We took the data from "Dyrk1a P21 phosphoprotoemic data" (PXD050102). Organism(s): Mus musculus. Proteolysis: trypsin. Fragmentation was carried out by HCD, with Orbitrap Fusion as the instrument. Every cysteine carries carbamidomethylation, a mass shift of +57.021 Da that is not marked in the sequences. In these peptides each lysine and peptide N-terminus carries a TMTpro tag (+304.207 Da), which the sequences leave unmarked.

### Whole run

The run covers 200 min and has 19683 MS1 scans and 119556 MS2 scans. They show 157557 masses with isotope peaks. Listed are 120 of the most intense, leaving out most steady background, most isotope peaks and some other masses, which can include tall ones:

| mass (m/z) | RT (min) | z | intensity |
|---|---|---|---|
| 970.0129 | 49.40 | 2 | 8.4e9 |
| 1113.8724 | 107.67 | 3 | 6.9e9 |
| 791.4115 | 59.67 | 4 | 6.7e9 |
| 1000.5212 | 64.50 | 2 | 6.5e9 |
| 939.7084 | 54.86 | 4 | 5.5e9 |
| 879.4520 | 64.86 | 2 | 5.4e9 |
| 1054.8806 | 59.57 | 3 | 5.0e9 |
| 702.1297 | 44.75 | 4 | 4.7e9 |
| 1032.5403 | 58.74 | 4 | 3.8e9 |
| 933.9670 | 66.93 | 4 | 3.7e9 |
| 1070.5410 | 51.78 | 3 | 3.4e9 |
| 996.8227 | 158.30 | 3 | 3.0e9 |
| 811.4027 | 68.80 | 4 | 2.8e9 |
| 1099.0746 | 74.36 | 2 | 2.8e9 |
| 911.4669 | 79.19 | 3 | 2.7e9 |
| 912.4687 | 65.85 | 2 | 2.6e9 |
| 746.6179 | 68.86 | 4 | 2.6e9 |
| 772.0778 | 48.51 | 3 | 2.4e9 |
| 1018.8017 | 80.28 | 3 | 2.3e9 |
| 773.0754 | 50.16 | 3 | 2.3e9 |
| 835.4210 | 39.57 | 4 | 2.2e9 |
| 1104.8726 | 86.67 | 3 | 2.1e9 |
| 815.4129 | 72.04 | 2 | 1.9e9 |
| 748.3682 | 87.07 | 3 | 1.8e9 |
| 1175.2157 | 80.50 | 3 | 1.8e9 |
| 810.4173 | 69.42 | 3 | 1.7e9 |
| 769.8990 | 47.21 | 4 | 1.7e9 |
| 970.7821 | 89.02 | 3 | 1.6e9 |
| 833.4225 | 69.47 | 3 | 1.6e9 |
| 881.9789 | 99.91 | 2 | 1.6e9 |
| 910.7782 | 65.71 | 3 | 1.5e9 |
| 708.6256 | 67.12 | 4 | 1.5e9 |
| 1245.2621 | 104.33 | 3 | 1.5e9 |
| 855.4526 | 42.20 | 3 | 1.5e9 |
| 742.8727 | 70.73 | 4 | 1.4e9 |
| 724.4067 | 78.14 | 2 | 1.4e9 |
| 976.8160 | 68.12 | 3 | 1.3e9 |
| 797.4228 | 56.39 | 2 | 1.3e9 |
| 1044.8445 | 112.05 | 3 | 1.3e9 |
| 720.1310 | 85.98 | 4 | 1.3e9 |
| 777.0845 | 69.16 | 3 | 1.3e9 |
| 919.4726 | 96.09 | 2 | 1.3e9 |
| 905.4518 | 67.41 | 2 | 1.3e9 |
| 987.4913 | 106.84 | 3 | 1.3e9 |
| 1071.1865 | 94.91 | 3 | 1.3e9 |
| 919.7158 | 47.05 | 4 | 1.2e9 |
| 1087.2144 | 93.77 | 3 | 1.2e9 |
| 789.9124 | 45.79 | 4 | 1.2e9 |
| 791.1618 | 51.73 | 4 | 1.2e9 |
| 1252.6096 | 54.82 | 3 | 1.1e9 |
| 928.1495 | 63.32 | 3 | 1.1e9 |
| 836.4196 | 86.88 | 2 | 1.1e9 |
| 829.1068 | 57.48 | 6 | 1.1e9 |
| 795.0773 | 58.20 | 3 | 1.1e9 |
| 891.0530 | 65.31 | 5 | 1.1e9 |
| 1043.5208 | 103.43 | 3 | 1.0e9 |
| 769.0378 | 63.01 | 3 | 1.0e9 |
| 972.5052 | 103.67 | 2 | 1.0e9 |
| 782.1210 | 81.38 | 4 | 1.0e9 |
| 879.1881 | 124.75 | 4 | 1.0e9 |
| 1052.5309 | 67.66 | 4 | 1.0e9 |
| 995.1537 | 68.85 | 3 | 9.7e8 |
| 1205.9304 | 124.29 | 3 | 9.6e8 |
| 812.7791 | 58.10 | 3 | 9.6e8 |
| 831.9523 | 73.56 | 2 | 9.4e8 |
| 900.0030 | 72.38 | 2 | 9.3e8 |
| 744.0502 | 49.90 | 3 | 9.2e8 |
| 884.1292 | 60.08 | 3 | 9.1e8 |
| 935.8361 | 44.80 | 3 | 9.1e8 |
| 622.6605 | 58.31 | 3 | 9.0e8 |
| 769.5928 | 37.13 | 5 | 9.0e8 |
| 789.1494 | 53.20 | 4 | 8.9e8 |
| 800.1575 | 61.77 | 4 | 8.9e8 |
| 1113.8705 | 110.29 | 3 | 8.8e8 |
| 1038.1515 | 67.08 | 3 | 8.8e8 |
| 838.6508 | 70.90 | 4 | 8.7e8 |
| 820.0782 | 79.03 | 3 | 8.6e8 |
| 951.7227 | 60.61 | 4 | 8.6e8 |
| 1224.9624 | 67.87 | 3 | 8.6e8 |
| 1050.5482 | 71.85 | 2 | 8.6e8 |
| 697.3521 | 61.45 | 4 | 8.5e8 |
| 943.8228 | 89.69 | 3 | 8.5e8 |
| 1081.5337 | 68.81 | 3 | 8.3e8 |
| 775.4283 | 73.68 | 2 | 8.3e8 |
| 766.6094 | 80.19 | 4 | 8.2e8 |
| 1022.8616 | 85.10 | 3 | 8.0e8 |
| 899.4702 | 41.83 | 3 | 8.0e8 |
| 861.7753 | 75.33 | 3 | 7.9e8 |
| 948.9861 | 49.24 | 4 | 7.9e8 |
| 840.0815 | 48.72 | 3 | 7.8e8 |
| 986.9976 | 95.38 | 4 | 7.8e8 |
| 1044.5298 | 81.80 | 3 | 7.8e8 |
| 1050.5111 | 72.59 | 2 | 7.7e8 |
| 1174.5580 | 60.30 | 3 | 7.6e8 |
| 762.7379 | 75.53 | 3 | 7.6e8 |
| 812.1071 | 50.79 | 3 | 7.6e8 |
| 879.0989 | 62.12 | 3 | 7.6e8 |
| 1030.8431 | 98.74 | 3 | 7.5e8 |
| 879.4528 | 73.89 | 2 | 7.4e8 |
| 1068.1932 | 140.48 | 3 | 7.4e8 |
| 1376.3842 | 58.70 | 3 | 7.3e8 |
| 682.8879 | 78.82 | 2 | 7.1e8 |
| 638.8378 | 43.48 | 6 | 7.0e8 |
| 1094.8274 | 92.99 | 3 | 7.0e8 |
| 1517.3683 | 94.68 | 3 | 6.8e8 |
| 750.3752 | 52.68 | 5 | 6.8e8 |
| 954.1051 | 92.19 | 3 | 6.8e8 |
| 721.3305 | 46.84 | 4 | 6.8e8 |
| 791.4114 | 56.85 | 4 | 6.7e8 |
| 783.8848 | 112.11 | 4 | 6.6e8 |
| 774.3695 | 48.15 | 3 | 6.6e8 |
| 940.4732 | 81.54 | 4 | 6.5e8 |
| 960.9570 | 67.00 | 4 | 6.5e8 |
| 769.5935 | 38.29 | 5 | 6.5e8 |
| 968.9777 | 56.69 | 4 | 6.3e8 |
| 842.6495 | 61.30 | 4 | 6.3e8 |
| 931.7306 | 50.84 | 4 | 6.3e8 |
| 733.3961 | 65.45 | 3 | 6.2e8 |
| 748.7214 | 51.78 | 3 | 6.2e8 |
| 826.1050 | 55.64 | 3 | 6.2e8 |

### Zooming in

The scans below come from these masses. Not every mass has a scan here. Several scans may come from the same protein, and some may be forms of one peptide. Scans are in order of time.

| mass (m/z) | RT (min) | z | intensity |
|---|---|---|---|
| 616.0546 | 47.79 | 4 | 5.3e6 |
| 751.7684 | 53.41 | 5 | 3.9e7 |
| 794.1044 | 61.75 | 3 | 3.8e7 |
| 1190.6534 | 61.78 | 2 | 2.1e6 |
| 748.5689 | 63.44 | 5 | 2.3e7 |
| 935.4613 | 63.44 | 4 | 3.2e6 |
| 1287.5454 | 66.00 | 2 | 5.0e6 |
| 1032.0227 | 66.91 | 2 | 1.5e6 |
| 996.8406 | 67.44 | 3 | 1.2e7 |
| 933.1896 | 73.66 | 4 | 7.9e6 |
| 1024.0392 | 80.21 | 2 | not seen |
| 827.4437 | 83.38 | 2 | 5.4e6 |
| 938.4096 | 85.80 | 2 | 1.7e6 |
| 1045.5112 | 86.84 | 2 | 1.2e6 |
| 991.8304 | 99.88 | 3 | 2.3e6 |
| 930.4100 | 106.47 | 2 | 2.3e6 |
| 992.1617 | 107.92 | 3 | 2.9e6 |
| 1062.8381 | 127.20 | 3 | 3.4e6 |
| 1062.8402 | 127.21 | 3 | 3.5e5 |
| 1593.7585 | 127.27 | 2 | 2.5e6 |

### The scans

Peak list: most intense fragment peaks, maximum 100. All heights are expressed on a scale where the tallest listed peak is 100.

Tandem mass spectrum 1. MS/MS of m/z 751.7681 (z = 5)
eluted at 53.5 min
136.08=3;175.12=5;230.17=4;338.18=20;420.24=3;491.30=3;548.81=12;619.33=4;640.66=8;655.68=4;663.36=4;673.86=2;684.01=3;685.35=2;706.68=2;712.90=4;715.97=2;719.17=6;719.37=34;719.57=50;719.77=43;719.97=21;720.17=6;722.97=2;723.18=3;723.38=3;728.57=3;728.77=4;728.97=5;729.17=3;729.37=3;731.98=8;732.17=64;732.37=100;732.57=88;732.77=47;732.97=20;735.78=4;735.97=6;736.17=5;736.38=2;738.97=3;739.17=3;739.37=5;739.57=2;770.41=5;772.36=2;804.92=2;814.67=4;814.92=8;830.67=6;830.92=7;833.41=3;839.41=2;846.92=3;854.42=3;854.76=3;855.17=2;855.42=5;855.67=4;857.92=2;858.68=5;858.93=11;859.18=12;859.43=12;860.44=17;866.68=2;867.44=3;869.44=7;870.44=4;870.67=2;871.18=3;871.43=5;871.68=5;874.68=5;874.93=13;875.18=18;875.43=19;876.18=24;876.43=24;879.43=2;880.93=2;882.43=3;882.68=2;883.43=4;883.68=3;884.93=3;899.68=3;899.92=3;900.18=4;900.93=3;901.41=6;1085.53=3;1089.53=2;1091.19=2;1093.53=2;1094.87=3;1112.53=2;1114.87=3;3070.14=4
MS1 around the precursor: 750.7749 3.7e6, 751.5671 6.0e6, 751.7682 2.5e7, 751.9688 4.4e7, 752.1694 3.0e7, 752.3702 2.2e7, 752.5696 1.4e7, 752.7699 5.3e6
Sequence: DKEDTQVDS(ph)EARPM(ox)KDETFGEYR
Probability correct: 0.98
Source protein: Neural cell adhesion molecule L1 (L1cam, P11627)
Matched peaks: y1 at 175.12; y2 at 338.18; y6 at 772.36; y7 at 901.41; y11++ at 846.92; y13+++ at 640.66; y22+++ at 1112.53; b1 at 420.24; b3++ at 491.30; b4++ at 548.81; b6++ at 663.36; b7++ at 712.90; b8++ at 770.41; y11-CH4SO++ at 814.92; b9-H3PO4++ at 804.92; b10-H3PO4++ at 869.44; parent-H3PO4^5 at 732.17; parent-CH4SO^5 at 738.97; imm Y at 136.08; parent-H3PO4^5 13C at 732.37; parent-H3PO4^5 13C2 at 732.57; parent-H3PO4^5 13C3 at 732.77; parent-CH4SO^5 13C at 739.17; parent-CH4SO^5 13C2 at 739.37; parent-CH4SO^5 13C3 at 739.57

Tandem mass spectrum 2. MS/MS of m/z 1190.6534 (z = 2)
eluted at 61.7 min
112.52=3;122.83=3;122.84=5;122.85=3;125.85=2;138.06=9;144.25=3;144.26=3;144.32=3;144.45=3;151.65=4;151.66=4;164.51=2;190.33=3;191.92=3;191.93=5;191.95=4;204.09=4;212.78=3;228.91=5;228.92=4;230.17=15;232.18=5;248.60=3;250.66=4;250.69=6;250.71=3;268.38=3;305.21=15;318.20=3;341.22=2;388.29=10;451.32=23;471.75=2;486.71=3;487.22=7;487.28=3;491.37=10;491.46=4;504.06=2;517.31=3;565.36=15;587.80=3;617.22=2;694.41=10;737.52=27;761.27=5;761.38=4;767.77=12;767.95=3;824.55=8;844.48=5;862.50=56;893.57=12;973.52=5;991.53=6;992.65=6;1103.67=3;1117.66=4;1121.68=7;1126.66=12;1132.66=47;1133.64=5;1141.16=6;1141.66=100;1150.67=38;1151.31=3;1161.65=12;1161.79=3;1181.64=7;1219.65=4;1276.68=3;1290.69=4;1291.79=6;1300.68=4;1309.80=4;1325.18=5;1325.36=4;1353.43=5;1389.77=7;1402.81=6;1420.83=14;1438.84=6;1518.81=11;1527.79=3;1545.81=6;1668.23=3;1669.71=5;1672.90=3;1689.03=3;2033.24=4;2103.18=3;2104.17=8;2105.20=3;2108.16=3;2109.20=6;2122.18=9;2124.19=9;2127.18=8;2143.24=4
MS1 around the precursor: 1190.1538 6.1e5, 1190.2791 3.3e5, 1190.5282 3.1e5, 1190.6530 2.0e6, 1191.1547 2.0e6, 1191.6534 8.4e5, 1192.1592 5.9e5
Sequence: KSS(ph)VEGLEPAENK
Probability correct: 0.98
Source protein: Signal recognition particle 14 kDa protein (Srp14, P16254)
Matched peaks: y1 at 451.32; y2 at 565.36; y3 at 694.41; y5 at 862.50; y8 at 1161.65; y9 at 1290.69; b1 at 737.52; b2 at 824.55; b3 at 991.53; b5 at 1219.65; b6 at 1276.68; b7 at 1389.77; b8 at 1518.81; y5-H2O at 844.48; y12-H3PO4 at 1545.81; b3-H3PO4 at 893.57; b4-H3PO4 at 992.65; b5-H3PO4 at 1121.68; b7-H3PO4 at 1291.79; b8-H3PO4 at 1420.83; parent-H3PO4++ at 1141.66; parent-H2O++ at 1181.64; whole tag at 305.21

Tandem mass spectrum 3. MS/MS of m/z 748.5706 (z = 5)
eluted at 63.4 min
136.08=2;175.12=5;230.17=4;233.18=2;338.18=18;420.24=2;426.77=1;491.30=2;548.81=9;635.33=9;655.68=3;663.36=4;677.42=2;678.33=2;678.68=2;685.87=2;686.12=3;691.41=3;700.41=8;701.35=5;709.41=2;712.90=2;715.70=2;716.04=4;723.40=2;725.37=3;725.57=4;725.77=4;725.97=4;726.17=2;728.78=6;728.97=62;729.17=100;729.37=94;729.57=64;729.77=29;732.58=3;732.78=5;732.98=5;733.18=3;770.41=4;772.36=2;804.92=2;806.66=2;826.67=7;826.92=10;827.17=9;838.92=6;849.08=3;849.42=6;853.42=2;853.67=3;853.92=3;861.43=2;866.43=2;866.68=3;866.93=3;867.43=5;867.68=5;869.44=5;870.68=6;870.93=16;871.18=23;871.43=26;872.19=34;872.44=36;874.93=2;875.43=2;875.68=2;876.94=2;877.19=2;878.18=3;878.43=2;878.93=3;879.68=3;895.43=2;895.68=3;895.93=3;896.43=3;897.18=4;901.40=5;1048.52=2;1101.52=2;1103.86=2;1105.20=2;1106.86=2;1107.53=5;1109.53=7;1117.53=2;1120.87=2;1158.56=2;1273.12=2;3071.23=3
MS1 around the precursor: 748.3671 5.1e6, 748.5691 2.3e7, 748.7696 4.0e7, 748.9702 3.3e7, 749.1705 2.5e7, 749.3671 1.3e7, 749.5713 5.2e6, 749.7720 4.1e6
Against scan 1, the neutral mass is about 15.99 Da lighter. The peaks in common include scan 1's b4++, b6++, b7++, b8++, y1, y2, y6 and y7. Moved by the same mass, divided by the ion's charge: scan 1's y11++ to 838.92, y13+++ to 635.33.
Sequence: DKEDTQVDS(ph)EARPMKDETFGEYR
Probability correct: 0.99
Source protein: Neural cell adhesion molecule L1 (L1cam, P11627)
Matched peaks: y1 at 175.12; y2 at 338.18; y6 at 772.36; y7 at 901.40; y11++ at 838.92; y13+++ at 635.33; b1 at 420.24; b2++ at 426.77; b3++ at 491.30; b4++ at 548.81; b6++ at 663.36; b7++ at 712.90; b8++ at 770.41; y17-H3PO4++ at 1158.56; y19-H3PO4++ at 1273.12; b9-H3PO4++ at 804.92; b10-H3PO4++ at 869.44; parent-H3PO4^5 at 728.97; imm Y at 136.08; parent-H3PO4^5 13C at 729.17; parent-H3PO4^5 13C2 at 729.37; parent-H3PO4^5 13C3 at 729.57

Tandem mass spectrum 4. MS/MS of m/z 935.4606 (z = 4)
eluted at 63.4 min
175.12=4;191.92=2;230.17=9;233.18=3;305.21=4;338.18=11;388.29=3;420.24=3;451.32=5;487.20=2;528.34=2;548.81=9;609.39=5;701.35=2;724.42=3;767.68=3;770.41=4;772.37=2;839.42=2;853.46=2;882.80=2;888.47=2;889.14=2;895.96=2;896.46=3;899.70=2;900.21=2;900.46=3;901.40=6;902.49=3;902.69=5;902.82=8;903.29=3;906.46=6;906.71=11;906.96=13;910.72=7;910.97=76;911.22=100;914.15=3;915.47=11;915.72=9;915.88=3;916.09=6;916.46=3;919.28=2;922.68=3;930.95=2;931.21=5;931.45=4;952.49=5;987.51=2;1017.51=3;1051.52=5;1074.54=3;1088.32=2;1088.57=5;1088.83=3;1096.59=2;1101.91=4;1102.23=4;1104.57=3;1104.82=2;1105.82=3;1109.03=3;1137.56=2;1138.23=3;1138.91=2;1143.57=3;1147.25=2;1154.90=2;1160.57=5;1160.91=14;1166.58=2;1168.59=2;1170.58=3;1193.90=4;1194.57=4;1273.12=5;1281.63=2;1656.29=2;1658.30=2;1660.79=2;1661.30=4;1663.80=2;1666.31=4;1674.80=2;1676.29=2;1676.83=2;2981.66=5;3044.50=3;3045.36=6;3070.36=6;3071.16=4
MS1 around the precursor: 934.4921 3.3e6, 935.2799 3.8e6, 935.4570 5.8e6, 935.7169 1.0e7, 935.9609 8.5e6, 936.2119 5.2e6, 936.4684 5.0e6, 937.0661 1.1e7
Same neutral mass as scan 3, in a different charge state and at about the same time. The peaks in common include that scan's b1, b4++, b8++, y1, y2, y6 and y7.
Sequence: DKEDTQVDS(ph)EARPMKDETFGEYR
Probability correct: 0.90
Source protein: Neural cell adhesion molecule L1 (L1cam, P11627)
Matched peaks: y1 at 175.12; y2 at 338.18; y6 at 772.37; y7 at 901.40; y11 at 1676.83; y13++ at 952.49; b1 at 420.24; b4++ at 548.81; b8++ at 770.41; y15-H3PO4++ at 1051.52; y16-H3PO4++ at 1109.03; y19-H3PO4++ at 1273.12; parent-H3PO4++++ at 910.97; parent-H2O++++ at 930.95; parent-NH3++++ at 931.21; whole tag at 305.21; parent-H3PO4++++ 13C at 911.22; parent-NH3++++ 13C at 931.45

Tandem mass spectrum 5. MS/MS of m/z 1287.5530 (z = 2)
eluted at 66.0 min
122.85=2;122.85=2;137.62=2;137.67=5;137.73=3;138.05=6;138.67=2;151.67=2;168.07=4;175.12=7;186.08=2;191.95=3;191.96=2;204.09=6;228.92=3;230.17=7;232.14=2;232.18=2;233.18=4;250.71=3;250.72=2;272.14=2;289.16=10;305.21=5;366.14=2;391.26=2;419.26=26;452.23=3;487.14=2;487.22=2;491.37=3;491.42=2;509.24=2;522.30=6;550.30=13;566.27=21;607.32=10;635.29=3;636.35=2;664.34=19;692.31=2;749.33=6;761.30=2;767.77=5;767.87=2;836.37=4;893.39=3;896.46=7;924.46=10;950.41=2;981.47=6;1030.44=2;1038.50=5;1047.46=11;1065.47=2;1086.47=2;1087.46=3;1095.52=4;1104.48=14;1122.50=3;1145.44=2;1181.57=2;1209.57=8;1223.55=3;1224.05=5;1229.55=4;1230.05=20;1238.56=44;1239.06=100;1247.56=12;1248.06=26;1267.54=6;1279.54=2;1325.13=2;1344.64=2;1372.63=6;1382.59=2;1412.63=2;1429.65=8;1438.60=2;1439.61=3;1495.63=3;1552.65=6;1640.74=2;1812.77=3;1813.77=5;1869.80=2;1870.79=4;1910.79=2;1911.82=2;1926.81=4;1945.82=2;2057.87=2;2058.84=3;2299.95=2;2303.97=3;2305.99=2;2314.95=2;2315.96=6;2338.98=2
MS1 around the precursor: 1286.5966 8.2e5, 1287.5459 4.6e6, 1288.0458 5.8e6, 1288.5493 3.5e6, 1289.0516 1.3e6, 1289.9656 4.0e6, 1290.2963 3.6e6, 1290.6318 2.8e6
Sequence: NMGGPYGGGNYGPGGSGGS(ph)GGYGGR
Probability correct: 0.99
Source protein: Heterogeneous nuclear ribonucleoproteins A2/B1 (Hnrnpa2b1, O88569)
Matched peaks: y1 at 175.12; y2 at 232.14; y3 at 289.16; y4 at 452.23; y5 at 509.24; y6 at 566.27; y13 at 1145.44; b1 at 419.26; b2 at 550.30; b3 at 607.32; b4 at 664.34; b6 at 924.46; b7 at 981.47; b8 at 1038.50; b9 at 1095.52; b10 at 1209.57; b11 at 1372.63; b12 at 1429.65; b15 at 1640.74; y3-NH3 at 272.14; y7-H3PO4 at 635.29; y8-H3PO4 at 692.31; y9-H3PO4 at 749.33; y10-H3PO4 at 836.37; y11-H3PO4 at 893.39; y12-H3PO4 at 950.41; y13-H3PO4 at 1047.46; y14-H3PO4 at 1104.48; y15-H3PO4 at 1267.54; y17-H3PO4 at 1438.60; y18-H3PO4 at 1495.63; y19-H3PO4 at 1552.65; y21-H3PO4 at 1812.77; y22-H3PO4 at 1869.80; y23-H3PO4 at 1926.81; y24-H3PO4 at 2057.87; b12-NH3 at 1412.63; a1 at 391.26; a2 at 522.30; a4 at 636.35; a6 at 896.46; a10 at 1181.57; a11 at 1344.64; parent-H3PO4++ at 1238.56; whole tag at 305.21; parent-H3PO4++ 13C at 1239.06; y17-H3PO4 13C at 1439.61; y21-H3PO4 13C at 1813.77; y22-H3PO4 13C at 1870.79

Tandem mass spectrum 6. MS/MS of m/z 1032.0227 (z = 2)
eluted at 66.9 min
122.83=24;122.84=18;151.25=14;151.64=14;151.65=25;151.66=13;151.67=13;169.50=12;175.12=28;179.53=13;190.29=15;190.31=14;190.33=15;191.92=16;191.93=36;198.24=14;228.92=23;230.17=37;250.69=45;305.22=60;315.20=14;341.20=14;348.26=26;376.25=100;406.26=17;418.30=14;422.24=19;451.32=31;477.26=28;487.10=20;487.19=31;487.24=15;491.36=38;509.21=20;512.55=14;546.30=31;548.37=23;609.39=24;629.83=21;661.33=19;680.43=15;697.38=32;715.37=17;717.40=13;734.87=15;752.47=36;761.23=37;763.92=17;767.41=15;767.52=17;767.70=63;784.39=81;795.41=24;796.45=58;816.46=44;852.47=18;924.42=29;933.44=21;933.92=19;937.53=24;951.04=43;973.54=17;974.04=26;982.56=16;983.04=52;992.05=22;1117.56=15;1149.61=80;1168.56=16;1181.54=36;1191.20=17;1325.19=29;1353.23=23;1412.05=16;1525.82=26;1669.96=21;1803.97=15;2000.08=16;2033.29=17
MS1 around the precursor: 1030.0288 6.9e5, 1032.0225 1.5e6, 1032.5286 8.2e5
Sequence: APM(ox)LT(ph)PDQEAGTK
Probability correct: 0.99
Source protein: Plexin-A3 (Plxna3, P70208)
Matched peaks: y1 at 451.32; y3 at 609.39; y4 at 680.43; y6 at 937.53; y8 at 1149.61; b1 at 376.25; y12-H3PO4++ at 795.41; b5-H3PO4 at 816.46; a1 at 348.26; parent-H3PO4++ at 983.04; whole tag at 305.22

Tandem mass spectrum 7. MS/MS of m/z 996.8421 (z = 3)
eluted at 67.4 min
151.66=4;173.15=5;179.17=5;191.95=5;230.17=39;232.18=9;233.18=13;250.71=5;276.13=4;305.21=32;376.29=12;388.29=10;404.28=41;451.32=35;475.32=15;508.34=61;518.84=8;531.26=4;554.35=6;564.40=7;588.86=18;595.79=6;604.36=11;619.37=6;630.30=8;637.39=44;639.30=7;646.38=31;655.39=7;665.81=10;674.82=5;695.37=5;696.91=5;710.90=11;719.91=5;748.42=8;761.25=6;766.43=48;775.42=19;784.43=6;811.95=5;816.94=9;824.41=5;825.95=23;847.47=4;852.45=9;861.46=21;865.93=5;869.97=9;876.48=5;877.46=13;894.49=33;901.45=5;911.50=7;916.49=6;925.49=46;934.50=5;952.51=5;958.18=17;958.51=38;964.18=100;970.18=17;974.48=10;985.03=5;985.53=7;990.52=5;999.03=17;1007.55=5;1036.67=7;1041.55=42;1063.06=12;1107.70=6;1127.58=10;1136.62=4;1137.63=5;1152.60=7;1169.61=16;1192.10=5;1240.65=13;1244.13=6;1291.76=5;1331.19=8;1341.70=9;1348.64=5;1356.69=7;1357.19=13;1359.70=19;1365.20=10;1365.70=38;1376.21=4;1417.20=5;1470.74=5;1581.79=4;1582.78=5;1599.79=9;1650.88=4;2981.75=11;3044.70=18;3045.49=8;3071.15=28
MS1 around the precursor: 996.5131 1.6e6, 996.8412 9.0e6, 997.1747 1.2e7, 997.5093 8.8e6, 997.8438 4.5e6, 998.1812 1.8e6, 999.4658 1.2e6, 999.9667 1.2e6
Sequence: VAEKAS(ph)DEETAQFQEEGK
Probability correct: 0.99
Source protein: Coiled-coil glutamate-rich protein 2 (Ccer2, J3QPU5)
Matched peaks: y1 at 451.32; y2 at 508.34; y3 at 637.39; y4 at 766.43; y5 at 894.49; y6 at 1041.55; y7 at 1169.61; y8 at 1240.65; y9 at 1341.70; y10 at 1470.74; y11 at 1599.79; b1 at 404.28; b2 at 475.32; b3 at 604.36; b4 at 1036.67; b4++ at 518.84; b5 at 1107.70; b5++ at 554.35; b7++ at 695.37; b9++ at 824.41; b12++ at 974.48; y3-H2O at 619.37; y4-H2O at 748.42; y5-H2O at 876.48; y5-NH3 at 877.46; y7-NH3 at 1152.60; y17-H3PO4++ at 1244.13; b6-H3PO4++ at 588.86; b7-H3PO4 at 1291.76; b7-H3PO4++ at 646.38; b8-H3PO4++ at 710.90; b9-H3PO4++ at 775.42; b10-H3PO4 at 1650.88; b10-H3PO4++ at 825.95; b10-H2O++ at 865.93; b11-H3PO4++ at 861.46; b11-H2O++ at 901.45; b12-H3PO4++ at 925.49; b13-H3PO4++ at 999.03; b14-H3PO4++ at 1063.06; b15-H3PO4++ at 1127.58; b16-H3PO4++ at 1192.10; a1 at 376.29; parent-H3PO4+++ at 964.18; internal QF at 276.13; whole tag at 305.21

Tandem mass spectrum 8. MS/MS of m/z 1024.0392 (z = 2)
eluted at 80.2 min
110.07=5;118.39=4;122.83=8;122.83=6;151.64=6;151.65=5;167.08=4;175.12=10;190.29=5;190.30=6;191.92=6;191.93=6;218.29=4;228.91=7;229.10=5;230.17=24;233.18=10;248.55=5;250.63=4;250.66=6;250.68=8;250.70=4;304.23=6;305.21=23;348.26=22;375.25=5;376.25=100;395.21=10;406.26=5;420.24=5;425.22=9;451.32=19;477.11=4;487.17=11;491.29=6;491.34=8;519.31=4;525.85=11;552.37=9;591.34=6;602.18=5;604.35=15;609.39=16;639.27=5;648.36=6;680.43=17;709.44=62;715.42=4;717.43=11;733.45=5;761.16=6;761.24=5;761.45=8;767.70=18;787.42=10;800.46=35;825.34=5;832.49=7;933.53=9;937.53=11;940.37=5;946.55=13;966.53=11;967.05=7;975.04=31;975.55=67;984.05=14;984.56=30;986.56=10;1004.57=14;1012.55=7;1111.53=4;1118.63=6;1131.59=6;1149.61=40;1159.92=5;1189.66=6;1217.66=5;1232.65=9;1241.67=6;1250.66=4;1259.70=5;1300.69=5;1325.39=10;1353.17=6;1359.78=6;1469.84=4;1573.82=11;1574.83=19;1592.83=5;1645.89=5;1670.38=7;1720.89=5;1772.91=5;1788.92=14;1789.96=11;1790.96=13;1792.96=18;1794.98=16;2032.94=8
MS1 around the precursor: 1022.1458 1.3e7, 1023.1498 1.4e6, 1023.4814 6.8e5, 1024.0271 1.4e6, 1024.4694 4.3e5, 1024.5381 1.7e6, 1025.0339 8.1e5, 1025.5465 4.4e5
Relative to scan 6, the neutral mass is about 15.97 Da lighter. The peaks in common include scan 6's b1, y1, y3, y4, y6 and y8.
Sequence: APMLT(ph)PDQEAGTK
Probability correct: 0.90
Source protein: Plexin-A3 (Plxna3, P70208)
Matched peaks: y1 at 451.32; y2 at 552.37; y3 at 609.39; y4 at 680.43; y6 at 937.53; y8 at 1149.61; b1 at 376.25; b3 at 604.35; b4 at 717.43; y8-H2O at 1131.59; y9-H3PO4 at 1232.65; y12-H3PO4 at 1573.82; y12-H3PO4++ at 787.42; b5-H3PO4 at 800.46; b7-H3PO4 at 1012.55; a1 at 348.26; parent-H3PO4++ at 975.04; whole tag at 305.21; parent-H3PO4++ 13C at 975.55; y12-H3PO4 13C at 1574.83

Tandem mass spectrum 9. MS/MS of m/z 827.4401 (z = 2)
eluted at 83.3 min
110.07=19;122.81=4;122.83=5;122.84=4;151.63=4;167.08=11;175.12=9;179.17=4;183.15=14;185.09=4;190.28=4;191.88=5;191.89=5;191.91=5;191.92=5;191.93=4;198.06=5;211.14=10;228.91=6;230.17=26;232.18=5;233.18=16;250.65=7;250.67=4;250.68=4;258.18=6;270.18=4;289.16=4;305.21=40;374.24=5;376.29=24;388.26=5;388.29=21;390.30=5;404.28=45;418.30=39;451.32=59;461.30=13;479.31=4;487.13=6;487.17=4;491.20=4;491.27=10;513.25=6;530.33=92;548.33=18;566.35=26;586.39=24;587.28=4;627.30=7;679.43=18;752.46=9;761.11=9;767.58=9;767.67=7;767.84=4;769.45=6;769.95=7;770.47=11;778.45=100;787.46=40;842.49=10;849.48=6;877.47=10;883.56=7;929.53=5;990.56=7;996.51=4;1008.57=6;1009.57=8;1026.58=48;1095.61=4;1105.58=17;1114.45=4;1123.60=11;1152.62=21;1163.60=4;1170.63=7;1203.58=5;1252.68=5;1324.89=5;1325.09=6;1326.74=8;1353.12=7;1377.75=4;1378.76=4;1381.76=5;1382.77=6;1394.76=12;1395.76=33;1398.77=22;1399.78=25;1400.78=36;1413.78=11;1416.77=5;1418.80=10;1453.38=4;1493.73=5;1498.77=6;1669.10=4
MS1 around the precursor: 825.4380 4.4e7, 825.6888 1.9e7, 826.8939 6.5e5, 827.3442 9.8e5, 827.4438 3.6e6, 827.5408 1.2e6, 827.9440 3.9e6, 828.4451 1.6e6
Sequence: VGS(ph)PSYLDK
Probability correct: 0.99
Source protein: Mitogen-activated protein kinase 4 (Mapk4, Q6P5G0)
Matched peaks: y1 at 451.32; y2 at 566.35; y3 at 679.43; y4 at 842.49; y5 at 929.53; y6 at 1026.58; b1 at 404.28; b2 at 461.30; y2-H2O at 548.33; y6-H2O at 1008.57; y7-H3PO4 at 1095.61; y8-H3PO4 at 1152.62; b3-H3PO4 at 530.33; b6-H3PO4 at 877.47; b7-H3PO4 at 990.56; b8-H3PO4 at 1105.58; a1 at 376.29; parent-H3PO4++ at 778.45; internal PS-H2O at 167.08; internal PS at 185.09; whole tag at 305.21

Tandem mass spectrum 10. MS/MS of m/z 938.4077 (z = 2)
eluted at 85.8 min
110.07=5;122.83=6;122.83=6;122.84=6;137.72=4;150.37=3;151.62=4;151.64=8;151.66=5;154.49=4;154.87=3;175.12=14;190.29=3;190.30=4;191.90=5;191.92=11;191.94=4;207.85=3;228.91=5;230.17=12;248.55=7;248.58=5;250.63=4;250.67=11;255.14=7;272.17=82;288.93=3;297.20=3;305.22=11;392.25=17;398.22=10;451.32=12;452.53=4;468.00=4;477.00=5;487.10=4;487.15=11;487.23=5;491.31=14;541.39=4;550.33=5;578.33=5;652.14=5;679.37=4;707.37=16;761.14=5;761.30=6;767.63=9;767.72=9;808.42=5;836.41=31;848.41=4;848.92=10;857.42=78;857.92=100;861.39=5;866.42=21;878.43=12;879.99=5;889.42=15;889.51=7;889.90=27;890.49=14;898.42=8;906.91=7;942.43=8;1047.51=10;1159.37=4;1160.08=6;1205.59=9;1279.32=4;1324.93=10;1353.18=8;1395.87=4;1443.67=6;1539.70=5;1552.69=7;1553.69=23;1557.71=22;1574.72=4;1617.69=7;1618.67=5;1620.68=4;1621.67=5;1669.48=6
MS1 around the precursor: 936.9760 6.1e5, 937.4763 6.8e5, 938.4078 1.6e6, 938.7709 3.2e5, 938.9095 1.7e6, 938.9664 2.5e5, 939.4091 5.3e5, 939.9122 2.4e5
Sequence: SWEEPNWM(ox)GS(ph)PR
Probability correct: 0.99
Source protein: Mitochondrial dynamics protein MID51 (Mief1, Q8BGV8)
Matched peaks: y1 at 175.12; y2 at 272.17; b1 at 392.25; b2 at 578.33; b3 at 707.37; b4 at 836.41; b6 at 1047.51; y2-NH3 at 255.14; y4-H3PO4 at 398.22; y8-H3PO4 at 942.43; a2 at 550.33; a4 at 808.42; parent-H3PO4++ at 889.42; whole tag at 305.22

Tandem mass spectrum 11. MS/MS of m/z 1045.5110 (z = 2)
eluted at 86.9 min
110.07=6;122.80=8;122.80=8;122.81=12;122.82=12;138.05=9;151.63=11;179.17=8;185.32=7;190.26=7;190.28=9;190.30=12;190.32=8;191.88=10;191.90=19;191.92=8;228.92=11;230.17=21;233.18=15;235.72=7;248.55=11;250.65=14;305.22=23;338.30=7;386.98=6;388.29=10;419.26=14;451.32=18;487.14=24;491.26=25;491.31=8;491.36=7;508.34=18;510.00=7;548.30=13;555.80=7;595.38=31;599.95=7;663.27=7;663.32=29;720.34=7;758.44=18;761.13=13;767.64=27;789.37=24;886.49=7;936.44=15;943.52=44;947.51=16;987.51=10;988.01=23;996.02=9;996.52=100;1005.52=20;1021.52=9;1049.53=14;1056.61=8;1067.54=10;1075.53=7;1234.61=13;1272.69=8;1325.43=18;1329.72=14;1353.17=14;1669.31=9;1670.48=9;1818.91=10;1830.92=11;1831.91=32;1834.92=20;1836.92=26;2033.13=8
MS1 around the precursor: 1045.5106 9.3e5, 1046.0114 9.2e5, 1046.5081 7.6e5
Sequence: NEDGS(ph)FIGQYSGK
Probability correct: 0.99
Source protein: Neural cell adhesion molecule L1 (L1cam, P11627) (or a close relative)
Matched peaks: y1 at 451.32; y2 at 508.34; y3 at 595.38; y4 at 758.44; y5 at 886.49; y6 at 943.52; y7 at 1056.61; b1 at 419.26; b2 at 548.30; b3 at 663.32; b4 at 720.34; y9-H3PO4 at 1272.69; y10-H3PO4 at 1329.72; b5-H3PO4 at 789.37; b6-H3PO4 at 936.44; b7-H3PO4 at 1049.53; b9-H3PO4 at 1234.61; parent-H3PO4++ at 996.52; whole tag at 305.22

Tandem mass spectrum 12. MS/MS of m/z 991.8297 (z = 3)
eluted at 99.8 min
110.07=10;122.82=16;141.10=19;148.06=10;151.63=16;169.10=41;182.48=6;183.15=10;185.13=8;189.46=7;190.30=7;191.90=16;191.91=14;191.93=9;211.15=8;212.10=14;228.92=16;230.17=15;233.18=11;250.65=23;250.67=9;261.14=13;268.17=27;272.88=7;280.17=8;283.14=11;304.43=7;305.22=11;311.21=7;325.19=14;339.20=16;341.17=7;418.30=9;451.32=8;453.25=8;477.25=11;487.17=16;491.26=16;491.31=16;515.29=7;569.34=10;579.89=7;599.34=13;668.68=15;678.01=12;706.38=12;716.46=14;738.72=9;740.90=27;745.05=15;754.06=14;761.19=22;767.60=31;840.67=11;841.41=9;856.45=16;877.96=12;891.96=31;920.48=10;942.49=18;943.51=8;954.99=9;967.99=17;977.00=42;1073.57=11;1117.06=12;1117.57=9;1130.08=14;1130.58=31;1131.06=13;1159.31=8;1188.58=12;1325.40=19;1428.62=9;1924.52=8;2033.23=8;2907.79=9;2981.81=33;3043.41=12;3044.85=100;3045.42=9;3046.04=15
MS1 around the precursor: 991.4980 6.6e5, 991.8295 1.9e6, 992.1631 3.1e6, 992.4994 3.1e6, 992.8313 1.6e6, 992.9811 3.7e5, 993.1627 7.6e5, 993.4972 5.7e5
Sequence: EKEAAGGNDSSGATS(ph)PINPAVALE
Probability correct: 0.90
Source protein: Neural cell adhesion molecule L1 (L1cam, P11627)
Matched peaks: y1 at 148.06; y2 at 261.14; y6 at 599.34; b5++ at 569.34; b9++ at 740.90; b12++ at 856.45; b13++ at 891.96; b14++ at 942.49; b17++ at 1131.06; b15-H3PO4++ at 977.00; whole tag at 305.22

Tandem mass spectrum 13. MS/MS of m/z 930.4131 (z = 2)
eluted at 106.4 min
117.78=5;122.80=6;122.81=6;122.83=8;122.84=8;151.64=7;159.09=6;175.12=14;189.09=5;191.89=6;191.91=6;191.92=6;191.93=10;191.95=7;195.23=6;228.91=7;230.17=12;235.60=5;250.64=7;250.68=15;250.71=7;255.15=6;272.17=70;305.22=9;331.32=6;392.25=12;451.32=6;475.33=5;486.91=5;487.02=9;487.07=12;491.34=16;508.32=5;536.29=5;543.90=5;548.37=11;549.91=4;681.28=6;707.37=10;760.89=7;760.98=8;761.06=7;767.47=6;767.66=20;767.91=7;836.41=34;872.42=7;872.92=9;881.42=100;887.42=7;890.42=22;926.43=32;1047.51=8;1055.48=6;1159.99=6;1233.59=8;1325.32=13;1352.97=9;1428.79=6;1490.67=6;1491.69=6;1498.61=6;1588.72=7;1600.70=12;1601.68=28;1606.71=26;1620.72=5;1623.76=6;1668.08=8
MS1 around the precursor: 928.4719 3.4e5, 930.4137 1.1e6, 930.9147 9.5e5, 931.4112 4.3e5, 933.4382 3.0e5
Relative to scan 10, this peptide measures about 15.99 Da lighter. The peaks in common include scan 10's b1, b3, b4, b6, y1 and y2.
Sequence: SWEEPNWMGS(ph)PR
Probability correct: 0.99
Source protein: Mitochondrial dynamics protein MID51 (Mief1, Q8BGV8)
Matched peaks: y1 at 175.12; y2 at 272.17; b1 at 392.25; b3 at 707.37; b4 at 836.41; b6 at 1047.51; b7 at 1233.59; y2-NH3 at 255.15; y8-H3PO4 at 926.43; y9-H3PO4 at 1055.48; b10-H3PO4 at 1490.67; parent-H3PO4++ at 881.42; imm W at 159.09; whole tag at 305.22

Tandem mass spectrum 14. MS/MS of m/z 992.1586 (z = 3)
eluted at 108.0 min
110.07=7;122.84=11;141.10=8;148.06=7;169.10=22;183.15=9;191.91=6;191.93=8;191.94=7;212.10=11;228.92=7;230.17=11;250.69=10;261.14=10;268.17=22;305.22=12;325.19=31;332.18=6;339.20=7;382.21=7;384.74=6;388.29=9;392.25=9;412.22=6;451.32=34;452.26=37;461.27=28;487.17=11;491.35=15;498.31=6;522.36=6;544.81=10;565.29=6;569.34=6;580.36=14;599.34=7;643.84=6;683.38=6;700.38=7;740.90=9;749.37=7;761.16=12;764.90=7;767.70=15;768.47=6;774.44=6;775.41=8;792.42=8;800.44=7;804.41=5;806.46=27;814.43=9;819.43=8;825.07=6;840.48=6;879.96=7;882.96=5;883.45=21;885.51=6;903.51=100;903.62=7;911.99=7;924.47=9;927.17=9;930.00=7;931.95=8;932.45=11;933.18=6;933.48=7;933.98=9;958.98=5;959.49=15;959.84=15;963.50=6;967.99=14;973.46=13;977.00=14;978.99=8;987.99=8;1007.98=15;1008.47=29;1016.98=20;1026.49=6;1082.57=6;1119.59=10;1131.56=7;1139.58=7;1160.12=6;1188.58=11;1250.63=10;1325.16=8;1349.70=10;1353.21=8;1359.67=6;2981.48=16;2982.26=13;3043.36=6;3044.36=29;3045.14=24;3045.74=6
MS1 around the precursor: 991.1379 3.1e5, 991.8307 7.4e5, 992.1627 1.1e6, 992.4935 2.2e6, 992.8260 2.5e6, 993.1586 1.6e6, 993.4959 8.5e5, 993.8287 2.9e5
Compared with scan 12, the neutral mass is about 0.99 Da heavier. Recurring here: that scan's b5++, b9++, y1, y2 and y6.
Sequence: EKEAAGGNDS(ph)SGATSPIN(deam)PAVALE
Probability correct: 0.80
Other candidates: EKEAAGGNDS(ph)SGATSPINPAVALE picked at isotope +1 - 0.10
A deamidated peptide is hard to tell from a heavier isotope of the unmodified one.
Source protein: Neural cell adhesion molecule L1 (L1cam, P11627)
Matched peaks, taking the likeliest candidate: y1 at 148.06; y2 at 261.14; y3 at 332.18; y6 at 599.34; b3++ at 498.31; b5++ at 569.34; b8++ at 683.38; b9++ at 740.90; b13++ at 931.95; b18++ at 1188.58; b10-H3PO4++ at 775.41; b13-H3PO4++ at 882.96; b14-H3PO4++ at 933.48; b14-H2O++ at 973.46; b15-H3PO4++ at 977.00; b15-H2O++ at 1016.98; b18-H3PO4++ at 1139.58; parent-H3PO4+++ at 959.49; whole tag at 305.22; b13++ 13C at 932.45; b14-H3PO4++ 13C at 933.98

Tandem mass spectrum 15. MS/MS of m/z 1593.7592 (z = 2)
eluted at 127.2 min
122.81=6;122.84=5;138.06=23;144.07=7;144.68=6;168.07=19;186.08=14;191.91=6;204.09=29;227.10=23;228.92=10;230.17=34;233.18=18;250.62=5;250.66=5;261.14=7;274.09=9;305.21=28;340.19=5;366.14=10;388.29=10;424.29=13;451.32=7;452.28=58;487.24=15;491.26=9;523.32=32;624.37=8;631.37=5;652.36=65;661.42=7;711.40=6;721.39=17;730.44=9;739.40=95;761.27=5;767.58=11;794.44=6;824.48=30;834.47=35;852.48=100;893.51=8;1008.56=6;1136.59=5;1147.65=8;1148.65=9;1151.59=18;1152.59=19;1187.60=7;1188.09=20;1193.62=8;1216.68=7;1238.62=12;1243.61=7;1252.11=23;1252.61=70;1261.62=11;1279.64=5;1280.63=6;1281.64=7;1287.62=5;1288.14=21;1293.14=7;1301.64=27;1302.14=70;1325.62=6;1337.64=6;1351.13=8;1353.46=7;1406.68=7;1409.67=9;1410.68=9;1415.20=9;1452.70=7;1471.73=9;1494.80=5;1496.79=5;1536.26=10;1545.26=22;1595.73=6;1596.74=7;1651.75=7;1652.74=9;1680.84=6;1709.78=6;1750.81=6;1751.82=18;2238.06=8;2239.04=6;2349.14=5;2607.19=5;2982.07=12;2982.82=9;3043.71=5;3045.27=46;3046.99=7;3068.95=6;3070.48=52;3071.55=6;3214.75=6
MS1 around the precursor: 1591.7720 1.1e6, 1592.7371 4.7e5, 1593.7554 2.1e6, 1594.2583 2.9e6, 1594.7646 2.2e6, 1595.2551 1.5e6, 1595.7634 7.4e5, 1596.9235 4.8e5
Sequence: FAESLPSDEEGENYS(ph)KEVPEIE
Probability correct: 0.99
Source protein: Proenkephalin-A (Penk, P22005)
Matched peaks: y2 at 261.14; y4 at 487.24; y7 at 1147.65; b1 at 452.28; b2 at 523.32; b3 at 652.36; b4 at 739.40; b5 at 852.48; b8 at 1151.59; b9 at 1280.63; b10 at 1409.67; b12 at 1595.73; b13 at 1709.78; y8-H3PO4 at 1216.68; b4-H2O at 721.39; b5-H2O at 834.47; b16-H3PO4++ at 1187.60; b17-H3PO4++ at 1252.11; b18-H3PO4++ at 1301.64; a1 at 424.29; a3 at 624.37; a4 at 711.40; a5 at 824.48; internal PEI at 340.19; internal KEV at 661.42; whole tag at 305.21; y7 13C at 1148.65; b8 13C at 1152.59; b9 13C at 1281.64; b18-H3PO4++ 13C at 1302.14; b10 13C at 1410.68; b12 13C at 1596.74

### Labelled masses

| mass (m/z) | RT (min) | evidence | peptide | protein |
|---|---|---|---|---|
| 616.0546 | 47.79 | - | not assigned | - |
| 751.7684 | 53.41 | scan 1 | DKEDTQVDS(ph)EARPM(ox)KDETFGEYR | L1cam |
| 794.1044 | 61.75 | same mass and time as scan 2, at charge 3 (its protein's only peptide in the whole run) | KSS(ph)VEGLEPAENK | Srp14 (rests on one peptide) |
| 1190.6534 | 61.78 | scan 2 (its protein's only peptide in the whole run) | KSS(ph)VEGLEPAENK | Srp14 (rests on one peptide) |
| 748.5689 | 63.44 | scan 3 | DKEDTQVDS(ph)EARPMKDETFGEYR | L1cam |
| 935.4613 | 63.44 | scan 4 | DKEDTQVDS(ph)EARPMKDETFGEYR | L1cam |
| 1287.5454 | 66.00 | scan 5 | NMGGPYGGGNYGPGGSGGS(ph)GGYGGR | Hnrnpa2b1 |
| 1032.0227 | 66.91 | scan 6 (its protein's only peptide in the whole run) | APM(ox)LT(ph)PDQEAGTK | Plxna3 (rests on one peptide) |
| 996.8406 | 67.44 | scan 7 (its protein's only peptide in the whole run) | VAEKAS(ph)DEETAQFQEEGK | Ccer2 (rests on one peptide) |
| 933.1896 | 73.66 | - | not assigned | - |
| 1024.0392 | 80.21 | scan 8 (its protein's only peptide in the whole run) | APMLT(ph)PDQEAGTK | Plxna3 (rests on one peptide) |
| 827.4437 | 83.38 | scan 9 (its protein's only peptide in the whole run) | VGS(ph)PSYLDK | Mapk4 (rests on one peptide) |
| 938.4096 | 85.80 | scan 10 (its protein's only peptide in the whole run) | SWEEPNWM(ox)GS(ph)PR | Mief1 (rests on one peptide) |
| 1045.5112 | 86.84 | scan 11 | NEDGS(ph)FIGQYSGK | L1cam (or a close relative) |
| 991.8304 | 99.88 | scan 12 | EKEAAGGNDSSGATS(ph)PINPAVALE | L1cam |
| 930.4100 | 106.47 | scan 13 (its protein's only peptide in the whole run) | SWEEPNWMGS(ph)PR | Mief1 (rests on one peptide) |
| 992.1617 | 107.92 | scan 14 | EKEAAGGNDS(ph)SGATSPIN(deam)PAVALE (uncertain) | L1cam |
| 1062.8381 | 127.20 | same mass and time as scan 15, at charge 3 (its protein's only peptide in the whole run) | FAESLPSDEEGENYS(ph)KEVPEIE | Penk (rests on one peptide) |
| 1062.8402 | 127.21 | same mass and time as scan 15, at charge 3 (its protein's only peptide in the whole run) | FAESLPSDEEGENYS(ph)KEVPEIE | Penk (rests on one peptide) |
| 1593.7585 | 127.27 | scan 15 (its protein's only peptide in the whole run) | FAESLPSDEEGENYS(ph)KEVPEIE | Penk (rests on one peptide) |

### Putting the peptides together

- Scans 1, 3, 4, 11, 12 and 14: 3 peptides of Neural cell adhesion molecule L1 (L1cam, P11627). These scans cover residues 1158-1180, 1223-1235 and 1237-1260 of its 1260 residues. 1 of the peptides could also come from a close relative.